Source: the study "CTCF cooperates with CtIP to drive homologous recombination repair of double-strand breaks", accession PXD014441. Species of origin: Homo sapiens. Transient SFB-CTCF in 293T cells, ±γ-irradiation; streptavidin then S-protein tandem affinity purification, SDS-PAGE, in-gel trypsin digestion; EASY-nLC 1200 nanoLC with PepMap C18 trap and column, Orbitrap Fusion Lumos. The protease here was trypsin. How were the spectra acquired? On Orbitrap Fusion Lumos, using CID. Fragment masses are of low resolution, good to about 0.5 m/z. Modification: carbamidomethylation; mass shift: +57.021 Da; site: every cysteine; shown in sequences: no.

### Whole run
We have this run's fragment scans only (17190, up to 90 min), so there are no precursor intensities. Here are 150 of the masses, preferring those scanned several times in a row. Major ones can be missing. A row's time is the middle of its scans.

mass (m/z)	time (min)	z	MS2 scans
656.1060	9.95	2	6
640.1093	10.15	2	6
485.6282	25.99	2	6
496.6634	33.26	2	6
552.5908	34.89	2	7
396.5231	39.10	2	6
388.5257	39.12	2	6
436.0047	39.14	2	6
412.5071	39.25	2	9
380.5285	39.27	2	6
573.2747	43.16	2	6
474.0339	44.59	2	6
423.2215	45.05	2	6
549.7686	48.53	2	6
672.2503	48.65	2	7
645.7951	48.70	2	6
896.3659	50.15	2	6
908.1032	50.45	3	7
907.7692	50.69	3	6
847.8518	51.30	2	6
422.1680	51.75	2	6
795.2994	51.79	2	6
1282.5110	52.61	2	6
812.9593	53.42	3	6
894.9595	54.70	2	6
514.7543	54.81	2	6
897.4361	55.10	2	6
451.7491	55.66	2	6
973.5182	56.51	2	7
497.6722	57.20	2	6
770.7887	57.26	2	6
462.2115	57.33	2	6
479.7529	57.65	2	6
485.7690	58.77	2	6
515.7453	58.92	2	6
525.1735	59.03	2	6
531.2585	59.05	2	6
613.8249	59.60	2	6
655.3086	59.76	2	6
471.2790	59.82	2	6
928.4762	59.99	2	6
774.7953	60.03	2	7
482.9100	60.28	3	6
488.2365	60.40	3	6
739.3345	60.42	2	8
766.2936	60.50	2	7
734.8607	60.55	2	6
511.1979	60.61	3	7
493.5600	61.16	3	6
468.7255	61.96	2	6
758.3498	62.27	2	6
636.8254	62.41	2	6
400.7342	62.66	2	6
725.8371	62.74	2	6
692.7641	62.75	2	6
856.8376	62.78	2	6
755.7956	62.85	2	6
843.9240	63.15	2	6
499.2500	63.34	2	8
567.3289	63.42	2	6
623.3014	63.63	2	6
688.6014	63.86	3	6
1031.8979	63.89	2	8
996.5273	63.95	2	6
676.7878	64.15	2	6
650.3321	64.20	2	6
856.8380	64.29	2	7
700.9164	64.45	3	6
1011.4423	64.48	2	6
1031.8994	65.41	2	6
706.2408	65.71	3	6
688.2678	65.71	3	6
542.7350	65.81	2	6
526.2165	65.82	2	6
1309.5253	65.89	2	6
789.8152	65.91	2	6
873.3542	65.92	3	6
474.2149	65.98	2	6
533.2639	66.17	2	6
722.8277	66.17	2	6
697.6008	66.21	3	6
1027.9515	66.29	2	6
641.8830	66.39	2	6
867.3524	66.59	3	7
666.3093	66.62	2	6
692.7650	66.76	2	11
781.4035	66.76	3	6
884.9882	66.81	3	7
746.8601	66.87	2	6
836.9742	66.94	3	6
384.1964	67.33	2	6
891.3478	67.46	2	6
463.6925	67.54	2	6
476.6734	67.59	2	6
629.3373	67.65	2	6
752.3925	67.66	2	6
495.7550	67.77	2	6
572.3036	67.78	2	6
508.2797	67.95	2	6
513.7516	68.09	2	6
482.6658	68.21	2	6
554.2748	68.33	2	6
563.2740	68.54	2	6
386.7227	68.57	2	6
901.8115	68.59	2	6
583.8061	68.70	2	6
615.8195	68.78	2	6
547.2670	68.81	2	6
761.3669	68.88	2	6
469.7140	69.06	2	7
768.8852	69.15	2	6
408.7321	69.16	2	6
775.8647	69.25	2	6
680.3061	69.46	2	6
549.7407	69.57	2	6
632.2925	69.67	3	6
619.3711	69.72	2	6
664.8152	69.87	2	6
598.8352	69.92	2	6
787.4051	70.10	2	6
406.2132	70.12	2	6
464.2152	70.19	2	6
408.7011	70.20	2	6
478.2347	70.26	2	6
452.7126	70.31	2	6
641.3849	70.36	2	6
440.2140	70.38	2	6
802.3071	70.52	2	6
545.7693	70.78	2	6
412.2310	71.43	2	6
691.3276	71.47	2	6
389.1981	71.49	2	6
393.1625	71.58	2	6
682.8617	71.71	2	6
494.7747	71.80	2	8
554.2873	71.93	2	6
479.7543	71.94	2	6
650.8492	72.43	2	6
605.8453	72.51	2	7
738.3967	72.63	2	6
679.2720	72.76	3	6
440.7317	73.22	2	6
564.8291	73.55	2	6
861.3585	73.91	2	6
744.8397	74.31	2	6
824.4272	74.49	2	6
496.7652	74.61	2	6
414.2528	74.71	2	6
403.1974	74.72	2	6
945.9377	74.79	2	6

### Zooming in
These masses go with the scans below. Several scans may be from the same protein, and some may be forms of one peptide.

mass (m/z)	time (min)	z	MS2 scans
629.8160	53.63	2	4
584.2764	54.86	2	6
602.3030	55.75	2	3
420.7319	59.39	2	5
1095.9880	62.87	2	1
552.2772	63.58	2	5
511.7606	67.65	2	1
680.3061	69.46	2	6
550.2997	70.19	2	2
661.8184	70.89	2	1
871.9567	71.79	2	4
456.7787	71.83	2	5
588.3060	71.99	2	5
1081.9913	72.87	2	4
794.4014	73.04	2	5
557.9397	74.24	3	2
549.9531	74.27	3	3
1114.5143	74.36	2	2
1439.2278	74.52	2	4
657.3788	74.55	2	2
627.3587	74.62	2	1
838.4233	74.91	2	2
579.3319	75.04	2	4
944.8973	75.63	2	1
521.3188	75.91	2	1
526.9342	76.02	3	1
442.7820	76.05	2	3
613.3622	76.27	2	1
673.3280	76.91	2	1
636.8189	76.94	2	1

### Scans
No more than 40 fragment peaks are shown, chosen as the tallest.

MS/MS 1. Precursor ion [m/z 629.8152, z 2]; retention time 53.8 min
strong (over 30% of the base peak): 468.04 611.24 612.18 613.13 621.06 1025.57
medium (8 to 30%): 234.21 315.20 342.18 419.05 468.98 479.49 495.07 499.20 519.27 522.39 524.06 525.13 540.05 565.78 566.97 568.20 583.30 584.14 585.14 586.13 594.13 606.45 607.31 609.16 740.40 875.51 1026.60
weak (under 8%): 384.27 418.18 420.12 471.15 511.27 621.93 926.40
What each peak is: 234.21 y2 +SK; 519.27 y5 +DAV; 875.51 y8 +DQL; 384.27 b3 +(fo)-LNQ; 499.20 b4 +D; 740.40 b6 +QL; 926.40 b8 +DA; 1025.57 b9 +V; 315.20 y3-H2O; 471.15 a4; 621.06 p-H2O++; 1026.60 b9 M+1
Putative IDs: {"(fo)-LNQDQLDAVSK": "90%"}

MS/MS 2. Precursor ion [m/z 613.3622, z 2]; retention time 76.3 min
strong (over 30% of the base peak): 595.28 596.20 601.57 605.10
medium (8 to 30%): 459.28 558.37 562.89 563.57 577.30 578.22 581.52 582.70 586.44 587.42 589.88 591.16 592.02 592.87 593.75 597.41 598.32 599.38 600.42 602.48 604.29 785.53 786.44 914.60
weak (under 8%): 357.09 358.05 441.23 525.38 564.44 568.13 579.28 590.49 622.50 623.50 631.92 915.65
What each peak is: 459.28 y4; 558.37 y5 +V; 785.53 y7 +NL; 914.60 y8 +E; 562.89 y10++ +PL; 604.29 p-H2O++; 786.44 y7 M+1; 915.65 y8 M+1
Putative IDs: {"TPLENLVLQAK": "99%"}

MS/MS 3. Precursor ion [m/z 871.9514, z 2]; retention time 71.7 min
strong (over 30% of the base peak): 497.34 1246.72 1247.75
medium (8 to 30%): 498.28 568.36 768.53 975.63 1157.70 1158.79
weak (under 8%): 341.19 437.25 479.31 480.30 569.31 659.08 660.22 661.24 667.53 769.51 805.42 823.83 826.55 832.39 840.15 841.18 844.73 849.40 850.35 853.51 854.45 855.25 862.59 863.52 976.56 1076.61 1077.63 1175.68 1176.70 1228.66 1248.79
What each peak is: 497.34 y5; 568.36 y6 +A; 667.53 y7 +V; 768.53 y8 +T; 805.42 b8; 975.63 b10 +AV; 1076.61 b11 +T; 1175.68 b12 +V; 1246.72 b13 +A; 479.31 y5-H2O; 1157.70 b12-H2O; 1228.66 b13-H2O; 498.28 y5 M+1; 569.31 y6 M+1; 769.51 y8 M+1; 976.56 b10 M+1; 1077.63 b11 M+1; 1158.79 b12-H2O M+1; 1176.70 b12 M+1; 1247.75 b13 M+1
Putative IDs: {"(fo)-SSGPTSLFAVTVAPPGAR": "35%", "something unlisted": "65%"}

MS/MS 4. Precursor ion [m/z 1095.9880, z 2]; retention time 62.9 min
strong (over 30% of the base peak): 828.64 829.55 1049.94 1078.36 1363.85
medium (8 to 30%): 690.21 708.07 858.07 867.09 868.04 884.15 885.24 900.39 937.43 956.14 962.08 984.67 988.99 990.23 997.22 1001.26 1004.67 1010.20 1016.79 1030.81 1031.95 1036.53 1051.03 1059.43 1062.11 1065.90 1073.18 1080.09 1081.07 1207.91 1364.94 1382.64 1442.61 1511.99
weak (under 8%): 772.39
What each peak is: 828.64 y7; 984.67 y9 +GV; 772.39 b7; 900.39 b9 +GA; 1363.85 b14; 1364.94 b14 M+1
Putative IDs: {"(fo)-AENNSEVGASGYGVPGPTWDR": "40%", "something unlisted": "60%"}

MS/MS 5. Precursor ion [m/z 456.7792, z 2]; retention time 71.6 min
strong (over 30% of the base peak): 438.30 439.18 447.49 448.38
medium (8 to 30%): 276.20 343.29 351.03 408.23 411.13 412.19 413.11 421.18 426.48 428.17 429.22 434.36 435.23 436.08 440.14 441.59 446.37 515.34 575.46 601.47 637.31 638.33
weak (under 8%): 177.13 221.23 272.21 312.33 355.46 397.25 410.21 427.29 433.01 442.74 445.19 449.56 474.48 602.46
What each peak is: none
Putative IDs: unidentified

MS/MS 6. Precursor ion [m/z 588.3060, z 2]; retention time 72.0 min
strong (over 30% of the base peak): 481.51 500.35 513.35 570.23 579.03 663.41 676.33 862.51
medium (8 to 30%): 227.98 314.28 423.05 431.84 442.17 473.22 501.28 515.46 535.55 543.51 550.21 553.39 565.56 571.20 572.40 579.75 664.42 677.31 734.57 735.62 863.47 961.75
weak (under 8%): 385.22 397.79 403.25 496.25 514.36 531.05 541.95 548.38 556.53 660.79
What each peak is: 403.25 y3 +EVR; 500.35 y4 +P; 663.41 y5 +Y; 734.57 y6 +A; 862.51 y7 +Q; 431.84 y7++; 481.51 y8++ +V; 531.05 y9++ +V; 314.28 b3 +DVV; 442.17 b4 +Q; 513.35 b5 +A; 676.33 b6 +Y; 385.22 y3-H2O; 496.25 b5-NH3; 579.03 p-H2O++; 501.28 y4 M+1; 514.36 b5 M+1; 664.42 y5 M+1; 677.31 b6 M+1; 735.62 y6 M+1; 863.47 y7 M+1
Putative IDs: {"DVVQAYPEVR": "99%"}

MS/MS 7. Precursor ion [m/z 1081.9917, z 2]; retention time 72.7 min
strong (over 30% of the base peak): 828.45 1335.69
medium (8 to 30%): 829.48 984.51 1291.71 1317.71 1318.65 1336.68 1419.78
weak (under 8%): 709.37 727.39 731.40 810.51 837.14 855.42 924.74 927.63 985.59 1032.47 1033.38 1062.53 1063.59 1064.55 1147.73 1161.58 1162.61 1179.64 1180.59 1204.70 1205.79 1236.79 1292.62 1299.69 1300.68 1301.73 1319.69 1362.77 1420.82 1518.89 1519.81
What each peak is: 731.40 y6; 828.45 y7 +P; 927.63 y8 +V; 984.51 y9 +G; 1147.73 y10 +Y; 1204.70 y11 +G; 1291.71 y12 +S; 1362.77 y13 +A; 1419.78 y14 +G; 1518.89 y15 +V; 1179.64 b12; 1335.69 b14 +GV; 810.51 y7-H2O; 727.39 b7-NH3; 855.42 b9-NH3; 1161.58 b12-H2O; 1162.61 b12-NH3; 1317.71 b14-H2O; 1318.65 b14-NH3; 829.48 y7 M+1; 985.59 y9 M+1; 1205.79 y11 M+1; 1292.62 y12 M+1; 1319.69 b14-NH3 M+1; 1336.68 b14 M+1; 1420.82 y14 M+1; 1519.81 y15 M+1
Putative IDs: {"AENNSEVGASGYGVPGPTWDR": "99%"}

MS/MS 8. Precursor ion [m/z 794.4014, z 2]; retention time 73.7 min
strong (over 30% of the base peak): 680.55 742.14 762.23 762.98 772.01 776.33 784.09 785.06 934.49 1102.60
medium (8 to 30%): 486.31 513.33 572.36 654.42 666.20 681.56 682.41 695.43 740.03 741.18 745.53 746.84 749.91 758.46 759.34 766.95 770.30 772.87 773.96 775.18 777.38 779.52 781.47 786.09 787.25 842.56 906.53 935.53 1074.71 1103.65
What each peak is: none
Putative IDs: no reliable match

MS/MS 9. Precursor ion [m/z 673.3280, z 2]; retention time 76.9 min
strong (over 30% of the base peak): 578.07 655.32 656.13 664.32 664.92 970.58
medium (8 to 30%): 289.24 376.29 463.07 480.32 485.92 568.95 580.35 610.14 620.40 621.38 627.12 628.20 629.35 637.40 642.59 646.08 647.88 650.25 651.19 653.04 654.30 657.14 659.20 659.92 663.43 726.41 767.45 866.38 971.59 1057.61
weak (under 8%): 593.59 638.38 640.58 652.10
What each peak is: 480.32 y4; 726.41 y6 +FV; 970.58 y8 +PF; 485.92 y8++; 1057.61 y9 +S; 578.07 y10++ +P; 289.24 b2 +(fo)-YP; 376.29 b3 +S; 620.40 b5 +PF; 767.45 b6 +F; 866.38 b7 +V; 664.32 p-H2O++; 971.59 y8 M+1
Putative IDs: {"(fo)-YPSPFFVFGEK": "85%", "something unlisted": "15%"}

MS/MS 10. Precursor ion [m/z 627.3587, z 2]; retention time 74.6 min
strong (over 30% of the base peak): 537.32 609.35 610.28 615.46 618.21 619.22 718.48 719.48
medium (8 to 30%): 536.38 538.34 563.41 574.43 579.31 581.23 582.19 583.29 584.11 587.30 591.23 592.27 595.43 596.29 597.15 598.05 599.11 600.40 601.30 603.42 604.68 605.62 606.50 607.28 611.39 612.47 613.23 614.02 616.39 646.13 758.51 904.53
What each peak is: none
Putative IDs: no peptide assigned

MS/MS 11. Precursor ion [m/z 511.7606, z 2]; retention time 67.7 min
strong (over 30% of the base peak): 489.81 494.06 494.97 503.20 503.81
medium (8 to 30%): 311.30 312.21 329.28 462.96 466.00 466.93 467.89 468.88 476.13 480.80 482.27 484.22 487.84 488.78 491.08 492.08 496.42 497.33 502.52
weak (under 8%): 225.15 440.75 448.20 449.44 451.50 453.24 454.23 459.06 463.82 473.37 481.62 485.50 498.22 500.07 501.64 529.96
What each peak is: none
Putative IDs: no peptide assigned

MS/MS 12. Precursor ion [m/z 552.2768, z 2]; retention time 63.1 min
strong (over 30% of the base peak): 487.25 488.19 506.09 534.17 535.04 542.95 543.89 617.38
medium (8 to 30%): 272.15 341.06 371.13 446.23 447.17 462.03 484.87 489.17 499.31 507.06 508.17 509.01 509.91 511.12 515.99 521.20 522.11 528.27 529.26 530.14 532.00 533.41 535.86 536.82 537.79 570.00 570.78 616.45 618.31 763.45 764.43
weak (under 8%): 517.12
What each peak is: 487.25 y4; 616.45 y5 +E; 763.45 y6 +F; 446.23 y7++ +Q; 341.06 b3 +(fo)-LAQ; 617.38 b5 +FE; 542.95 p-H2O++; 618.31 b5 M+1; 764.43 y6 M+1
Putative IDs: {"(fo)-LAQFEPSQR": "90%"}

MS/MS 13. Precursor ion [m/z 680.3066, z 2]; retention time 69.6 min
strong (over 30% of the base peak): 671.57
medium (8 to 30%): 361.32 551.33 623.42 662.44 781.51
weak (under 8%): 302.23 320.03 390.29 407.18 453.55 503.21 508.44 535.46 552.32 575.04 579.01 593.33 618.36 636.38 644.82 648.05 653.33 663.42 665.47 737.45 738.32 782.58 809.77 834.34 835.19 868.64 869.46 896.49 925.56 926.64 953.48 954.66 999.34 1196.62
What each peak is: none
Putative IDs: unidentified

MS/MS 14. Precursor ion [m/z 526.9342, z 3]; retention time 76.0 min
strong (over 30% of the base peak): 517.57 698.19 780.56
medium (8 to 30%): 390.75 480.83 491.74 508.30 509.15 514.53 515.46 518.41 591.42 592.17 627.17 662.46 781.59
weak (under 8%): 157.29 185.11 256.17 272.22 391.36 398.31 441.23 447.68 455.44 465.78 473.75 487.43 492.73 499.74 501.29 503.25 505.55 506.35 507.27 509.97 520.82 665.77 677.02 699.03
What each peak is: 591.42 y10++; 627.17 y11++ +A; 662.46 y12++ +A; 698.19 y13++ +A; 185.11 b2 +AL; 256.17 b3 +A; 398.31 b5 +AA; 455.44 b6 +G
Putative IDs: {"ALAAAGYDVEKNNSR": "85%", "something unlisted": "15%"}

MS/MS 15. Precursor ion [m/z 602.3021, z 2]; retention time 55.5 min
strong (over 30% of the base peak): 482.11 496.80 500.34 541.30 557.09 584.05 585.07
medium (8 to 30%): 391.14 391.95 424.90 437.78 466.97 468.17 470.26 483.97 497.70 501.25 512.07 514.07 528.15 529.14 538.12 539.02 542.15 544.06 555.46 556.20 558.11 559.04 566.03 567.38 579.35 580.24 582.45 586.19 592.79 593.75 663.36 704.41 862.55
What each peak is: 500.34 y4; 663.36 y5 +Y; 862.55 y7 +QA; 470.26 b4; 541.30 b5 +A; 704.41 b6 +Y; 501.25 y4 M+1
Putative IDs: {"(fo)-DVVQAYPEVR": "40%", "something unlisted": "60%"}

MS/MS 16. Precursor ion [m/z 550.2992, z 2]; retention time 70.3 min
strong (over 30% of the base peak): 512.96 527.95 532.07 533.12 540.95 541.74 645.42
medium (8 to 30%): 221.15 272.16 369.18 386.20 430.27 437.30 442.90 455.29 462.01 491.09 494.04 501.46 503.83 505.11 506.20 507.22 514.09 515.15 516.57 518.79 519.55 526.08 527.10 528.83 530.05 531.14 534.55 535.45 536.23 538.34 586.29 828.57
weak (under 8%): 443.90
What each peak is: 272.16 y2 +PR; 386.20 y3 +N; 645.42 y5 +MQ; 430.27 y7++ +TI; 455.29 b4; 586.29 b5 +M; 369.18 y3-NH3; 437.30 b4-H2O; 540.95 p-H2O++
Putative IDs: {"(fo)-VITIMQNPR": "90%"}

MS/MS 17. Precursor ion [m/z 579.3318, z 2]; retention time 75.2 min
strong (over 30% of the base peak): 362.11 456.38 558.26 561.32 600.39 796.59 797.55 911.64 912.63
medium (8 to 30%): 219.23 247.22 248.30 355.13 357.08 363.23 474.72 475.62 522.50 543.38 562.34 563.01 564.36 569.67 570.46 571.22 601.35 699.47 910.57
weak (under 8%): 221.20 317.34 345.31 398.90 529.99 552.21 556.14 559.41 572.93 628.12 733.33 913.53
What each peak is: 600.39 y6; 699.47 y7 +V; 796.59 y8 +P; 398.90 y8++; 911.64 y9 +D; 456.38 y9++; 529.99 y10++ +F; 247.22 b2 +VF; 362.11 b3 +D; 558.26 b5 +PV; 910.57 b9; 219.23 a2; 570.46 p-H2O++; 363.23 b3 M+1; 559.41 b5 M+1; 601.35 y6 M+1; 797.55 y8 M+1; 912.63 y9 M+1
Putative IDs: {"VFDPVPVGVTK": "99%"}

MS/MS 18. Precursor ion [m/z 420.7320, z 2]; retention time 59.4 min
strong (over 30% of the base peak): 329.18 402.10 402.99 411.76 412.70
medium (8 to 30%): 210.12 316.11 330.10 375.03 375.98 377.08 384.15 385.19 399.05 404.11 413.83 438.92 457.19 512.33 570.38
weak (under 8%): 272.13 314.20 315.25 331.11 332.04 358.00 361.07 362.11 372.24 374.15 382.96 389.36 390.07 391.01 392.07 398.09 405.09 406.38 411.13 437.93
What each peak is: 272.13 y2 +PR; 329.18 y3 +G; 457.19 y4 +Q; 570.38 y5 +L; 384.15 b3 +(fo)-LEL; 512.33 b4 +Q; 411.76 p-H2O++; 412.70 p-NH3++
Putative IDs: {"(fo)-LELQGPR": "90%"}

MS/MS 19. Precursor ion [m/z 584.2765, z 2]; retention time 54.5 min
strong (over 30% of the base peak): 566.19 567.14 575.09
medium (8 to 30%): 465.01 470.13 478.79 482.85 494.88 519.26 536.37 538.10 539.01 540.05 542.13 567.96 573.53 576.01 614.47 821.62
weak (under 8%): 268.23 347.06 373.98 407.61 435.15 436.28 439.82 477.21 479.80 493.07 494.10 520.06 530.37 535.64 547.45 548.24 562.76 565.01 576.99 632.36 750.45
What each peak is: 536.37 y5; 750.45 y7 +TL; 821.62 y8 +A; 542.13 y10++ +CT; 347.06 b3 +(fo)-GCT; 519.26 b5 +AT; 575.09 p-H2O++
Putative IDs: {"(fo)-GCTATLGNFAK": "85%", "something unlisted": "15%"}

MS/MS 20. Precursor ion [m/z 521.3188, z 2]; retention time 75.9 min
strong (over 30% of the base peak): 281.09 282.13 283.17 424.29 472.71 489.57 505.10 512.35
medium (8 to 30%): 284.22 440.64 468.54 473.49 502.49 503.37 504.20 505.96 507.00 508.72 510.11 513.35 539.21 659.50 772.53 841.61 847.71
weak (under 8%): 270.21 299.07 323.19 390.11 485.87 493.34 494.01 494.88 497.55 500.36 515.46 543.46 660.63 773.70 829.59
What each peak is: 503.37 y4; 659.50 y6 +GV; 772.53 y7 +L; 270.21 b2 +(fo)-QI; 539.21 b5 +LGV; 512.35 p-H2O++; 660.63 y6 M+1; 773.70 y7 M+1
Putative IDs: {"(fo)-QILGVIDKK": "85%", "something unlisted": "15%"}

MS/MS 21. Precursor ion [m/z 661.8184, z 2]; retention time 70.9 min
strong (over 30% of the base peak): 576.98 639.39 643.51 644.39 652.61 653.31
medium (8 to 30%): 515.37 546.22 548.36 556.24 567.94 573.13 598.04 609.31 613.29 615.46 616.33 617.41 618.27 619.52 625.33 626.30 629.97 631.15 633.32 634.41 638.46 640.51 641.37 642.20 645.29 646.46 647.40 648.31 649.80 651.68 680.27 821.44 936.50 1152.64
What each peak is: 619.52 y5; 821.44 y7 +TT; 936.50 y8 +D; 1152.64 y10 +SE; 576.98 y10++; 633.32 y11++ +L; 652.61 p-H2O++
Putative IDs: {"GLSEDTTEETLK": "90%"}

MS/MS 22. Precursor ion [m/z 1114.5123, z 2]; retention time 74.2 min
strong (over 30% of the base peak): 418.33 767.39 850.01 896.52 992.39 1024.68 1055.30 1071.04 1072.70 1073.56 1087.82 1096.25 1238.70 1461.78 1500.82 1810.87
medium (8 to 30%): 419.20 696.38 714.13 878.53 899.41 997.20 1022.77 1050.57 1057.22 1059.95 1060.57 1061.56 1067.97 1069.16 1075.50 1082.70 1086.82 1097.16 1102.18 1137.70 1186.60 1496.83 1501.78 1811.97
What each peak is: 418.33 y4; 767.39 y7 +SFD; 896.52 y8 +E; 1024.68 y9 +K; 1137.70 y10 +L; 1238.70 y11 +T; 1496.83 y13 +EE; 850.01 y15++ +TT; 1461.78 b13; 1810.87 b16 +SFD; 878.53 y8-H2O; 1186.60 b11-H2O; 419.20 y4 M+1; 1811.97 b16 M+1
Putative IDs: {"(fo)-GLSEDTTEETLKESFDGSVR": "25%", "something unlisted": "75%"}

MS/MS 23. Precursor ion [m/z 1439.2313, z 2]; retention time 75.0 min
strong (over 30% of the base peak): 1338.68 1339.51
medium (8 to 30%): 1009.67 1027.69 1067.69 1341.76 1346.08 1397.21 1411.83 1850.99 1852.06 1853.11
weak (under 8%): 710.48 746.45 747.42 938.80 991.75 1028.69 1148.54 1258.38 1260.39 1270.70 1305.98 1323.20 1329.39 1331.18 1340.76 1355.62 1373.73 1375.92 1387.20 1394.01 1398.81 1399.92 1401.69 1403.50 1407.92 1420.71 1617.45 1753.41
What each peak is: 1338.68 b11; 1373.73 y24-H2O++; 1850.99 b16-NH3; 1339.51 b11 M+1; 1852.06 b16-NH3 M+1
Putative IDs: {"LREERDLVLTIAQCGLDSQDPVHGR": "60%", "TTPPSVYPLAPGSAAQTNSM(ox)VTLGCLVK as its M+1 isotope": "5%", "something unlisted": "35%"}

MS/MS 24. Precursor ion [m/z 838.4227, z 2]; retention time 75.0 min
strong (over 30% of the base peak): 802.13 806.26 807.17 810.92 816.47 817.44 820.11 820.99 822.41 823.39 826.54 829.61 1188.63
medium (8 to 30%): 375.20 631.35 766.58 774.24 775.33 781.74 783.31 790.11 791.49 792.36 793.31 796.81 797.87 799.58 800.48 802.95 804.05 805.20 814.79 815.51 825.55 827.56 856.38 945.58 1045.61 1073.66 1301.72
What each peak is: 631.35 y6; 945.58 y9 +TNV; 1073.66 y10 +Q; 1188.63 y11 +D; 1301.72 y12 +L; 781.74 y14++ +FI; 375.20 b3 +NFI; 1045.61 b9; 815.51 b7-NH3; 829.61 p-H2O++
Putative IDs: {"NFILDQTNVS(fo)AAAQR": "35%", "something unlisted": "65%"}

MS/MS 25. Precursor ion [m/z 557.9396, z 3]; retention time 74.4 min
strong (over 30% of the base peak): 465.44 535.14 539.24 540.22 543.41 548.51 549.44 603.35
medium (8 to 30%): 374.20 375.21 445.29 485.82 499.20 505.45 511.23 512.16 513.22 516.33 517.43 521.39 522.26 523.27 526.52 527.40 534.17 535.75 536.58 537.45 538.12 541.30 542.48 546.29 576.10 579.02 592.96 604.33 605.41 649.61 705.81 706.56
What each peak is: 516.33 y4; 603.35 y5 +S; 465.44 y9++; 649.61 y13++; 705.81 y14++ +L; 535.14 b12++; 579.02 b13++ +S; 604.33 y5 M+1
Putative IDs: {"SSSLTPGIGGPDSM(ox)PPR": "50%", "something unlisted": "50%"}

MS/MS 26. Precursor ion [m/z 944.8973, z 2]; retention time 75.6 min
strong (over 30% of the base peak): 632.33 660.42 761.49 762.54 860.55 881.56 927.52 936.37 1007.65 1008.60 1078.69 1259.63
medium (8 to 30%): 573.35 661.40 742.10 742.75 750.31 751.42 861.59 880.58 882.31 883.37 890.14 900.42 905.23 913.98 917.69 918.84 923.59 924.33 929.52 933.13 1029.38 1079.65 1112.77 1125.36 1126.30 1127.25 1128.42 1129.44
What each peak is: 573.35 y5; 660.42 y6 +S; 761.49 y7 +T; 860.55 y8 +V; 1007.65 y9 +F; 1078.69 y10 +A; 750.31 y13++ +CNM(ox); 882.31 b7; 1029.38 b8 +F; 1128.42 b9 +V; 936.37 p-H2O++; 661.40 y6 M+1; 762.54 y7 M+1; 861.59 y8 M+1; 883.37 b7 M+1; 1008.60 y9 M+1; 1079.65 y10 M+1; 1129.44 b9 M+1
Putative IDs: {"CNDCNM(ox)AFVTSGELVR": "90%"}

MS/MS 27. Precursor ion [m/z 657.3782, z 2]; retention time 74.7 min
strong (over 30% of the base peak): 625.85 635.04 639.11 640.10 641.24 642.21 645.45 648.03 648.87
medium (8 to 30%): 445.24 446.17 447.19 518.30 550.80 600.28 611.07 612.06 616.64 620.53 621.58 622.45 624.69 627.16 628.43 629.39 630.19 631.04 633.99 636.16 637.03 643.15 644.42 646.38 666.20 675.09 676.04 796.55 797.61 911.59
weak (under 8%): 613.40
What each peak is: none
Putative IDs: unknown

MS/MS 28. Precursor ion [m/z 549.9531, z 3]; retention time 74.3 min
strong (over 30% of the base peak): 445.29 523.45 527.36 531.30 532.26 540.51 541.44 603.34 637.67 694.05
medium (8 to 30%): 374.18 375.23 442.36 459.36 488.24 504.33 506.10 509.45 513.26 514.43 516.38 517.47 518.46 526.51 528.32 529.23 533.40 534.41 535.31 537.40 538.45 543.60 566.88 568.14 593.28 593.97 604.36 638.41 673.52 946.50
What each peak is: 374.18 y3 +AQR; 445.29 y4 +A; 516.38 y5 +A; 459.36 y9++; 694.05 y13++; 488.24 b4; 946.50 b8; 566.88 b10++ +VS; 673.52 b13++ +AAA; 593.28 b11-H2O++; 514.43 b9-H2O++ or y10-H2O++; 523.45 y10++ or b9++; 603.34 y6 or b5; 637.67 y12++ or b12++
Putative IDs: {"NFILDQTNVSAAAQR": "99%"}

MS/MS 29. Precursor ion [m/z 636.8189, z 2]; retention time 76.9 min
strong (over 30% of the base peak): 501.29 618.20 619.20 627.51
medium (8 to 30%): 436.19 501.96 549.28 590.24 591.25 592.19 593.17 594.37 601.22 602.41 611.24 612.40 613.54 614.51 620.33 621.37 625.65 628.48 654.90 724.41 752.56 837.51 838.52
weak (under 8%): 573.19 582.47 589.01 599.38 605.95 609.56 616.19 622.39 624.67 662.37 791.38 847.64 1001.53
What each peak is: 436.19 y3 +CEK; 549.28 y4 +L; 662.37 y5 +L; 791.38 y6 +E; 1001.53 y8 +PL; 501.29 y8++; 611.24 b5; 724.41 b6 +L; 837.51 b7 +L; 627.51 p-H2O++; 838.52 b7 M+1
Putative IDs: {"(fo)-GWPLELLCEK": "85%", "something unlisted": "15%"}

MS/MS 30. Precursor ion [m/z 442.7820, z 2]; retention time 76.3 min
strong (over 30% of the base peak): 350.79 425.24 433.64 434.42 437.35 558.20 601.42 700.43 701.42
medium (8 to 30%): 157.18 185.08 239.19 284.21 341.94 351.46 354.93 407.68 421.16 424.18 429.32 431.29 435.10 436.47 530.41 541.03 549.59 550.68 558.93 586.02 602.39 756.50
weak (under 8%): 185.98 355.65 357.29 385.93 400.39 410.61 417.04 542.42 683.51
What each peak is: 429.32 y4; 530.41 y5 +T; 601.42 y6 +A; 700.43 y7 +V; 350.79 y7++; 185.08 b2 +AL; 284.21 b3 +V; 683.51 y7-NH3; 157.18 a2; 433.64 p-H2O++; 602.39 y6 M+1; 701.42 y7 M+1
Putative IDs: {"ALVATPGKK": "99%"}

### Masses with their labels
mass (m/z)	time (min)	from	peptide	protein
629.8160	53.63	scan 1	(fo)-LNQDQLDAVSK	CAPRIN1
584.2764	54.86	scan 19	(fo)-GCTATLGNFAK	RPS2
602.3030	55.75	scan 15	(fo)-DVVQAYPEVR (only a guess)	DHX9, if the peptide is right
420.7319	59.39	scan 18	(fo)-LELQGPR	NCL (or a close relative)
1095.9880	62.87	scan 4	(fo)-AENNSEVGASGYGVPGPTWDR (only a guess)	DHX9, if the peptide is right
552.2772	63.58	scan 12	(fo)-LAQFEPSQR	DHX9
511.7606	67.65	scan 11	unknown	-
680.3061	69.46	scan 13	unknown	-
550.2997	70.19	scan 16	(fo)-VITIMQNPR	RPS18
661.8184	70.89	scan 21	GLSEDTTEETLK	NCL
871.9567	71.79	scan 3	(fo)-SSGPTSLFAVTVAPPGAR (only a guess)	HNRNPU, if the peptide is right
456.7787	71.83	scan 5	unknown	-
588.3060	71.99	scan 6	DVVQAYPEVR	DHX9
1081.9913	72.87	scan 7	AENNSEVGASGYGVPGPTWDR	DHX9
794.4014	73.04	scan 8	unknown	-
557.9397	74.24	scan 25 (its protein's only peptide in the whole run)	SSSLTPGIGGPDSM(ox)PPR (uncertain)	SHISA7, if the peptide is right (rests on one peptide)
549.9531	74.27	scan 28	NFILDQTNVSAAAQR	HNRNPU
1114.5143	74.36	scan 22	(fo)-GLSEDTTEETLKESFDGSVR (only a guess)	NCL, if the peptide is right
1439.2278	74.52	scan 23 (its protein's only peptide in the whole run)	LREERDLVLTIAQCGLDSQDPVHGR (uncertain)	ELMOD3, if the peptide is right (rests on one peptide)
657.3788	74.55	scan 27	unknown	-
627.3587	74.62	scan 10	unknown	-
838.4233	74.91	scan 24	NFILDQTNVS(fo)AAAQR (only a guess)	HNRNPU, if the peptide is right
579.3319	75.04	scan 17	VFDPVPVGVTK	DHX9
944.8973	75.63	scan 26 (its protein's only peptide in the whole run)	CNDCNM(ox)AFVTSGELVR	CTCFL (rests on one peptide)
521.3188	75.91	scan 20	(fo)-QILGVIDKK	CAPRIN1
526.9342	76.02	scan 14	ALAAAGYDVEKNNSR	H1-4 (or a close relative)
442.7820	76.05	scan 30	ALVATPGKK	NCL
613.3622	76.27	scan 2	TPLENLVLQAK	DHX30
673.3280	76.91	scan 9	(fo)-YPSPFFVFGEK	DHX9
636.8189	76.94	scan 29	(fo)-GWPLELLCEK	ILF3 (or a close relative)

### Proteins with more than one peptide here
- Scans 1 and 20: 2 peptides of Caprin-1 (CAPRIN1, Q14444). These scans cover residues 56-64 and 88-98 of its 709 residues.
- Scans 6, 7, 9, 12 and 17: 5 peptides of ATP-dependent RNA helicase A (DHX9, Q08211). These scans cover residues 121-141, 315-323, 529-538, 698-708 and 1038-1048 of its 1270 residues. Scans 4 and 15 may belong here too.
- Scans 18, 21 and 30: 3 peptides of Nucleolin (NCL, P19338). These scans cover residues 117-125, 555-561 and 578-589 of its 710 residues. 1 of the peptides could also come from a close relative. Scan 22 may belong here too.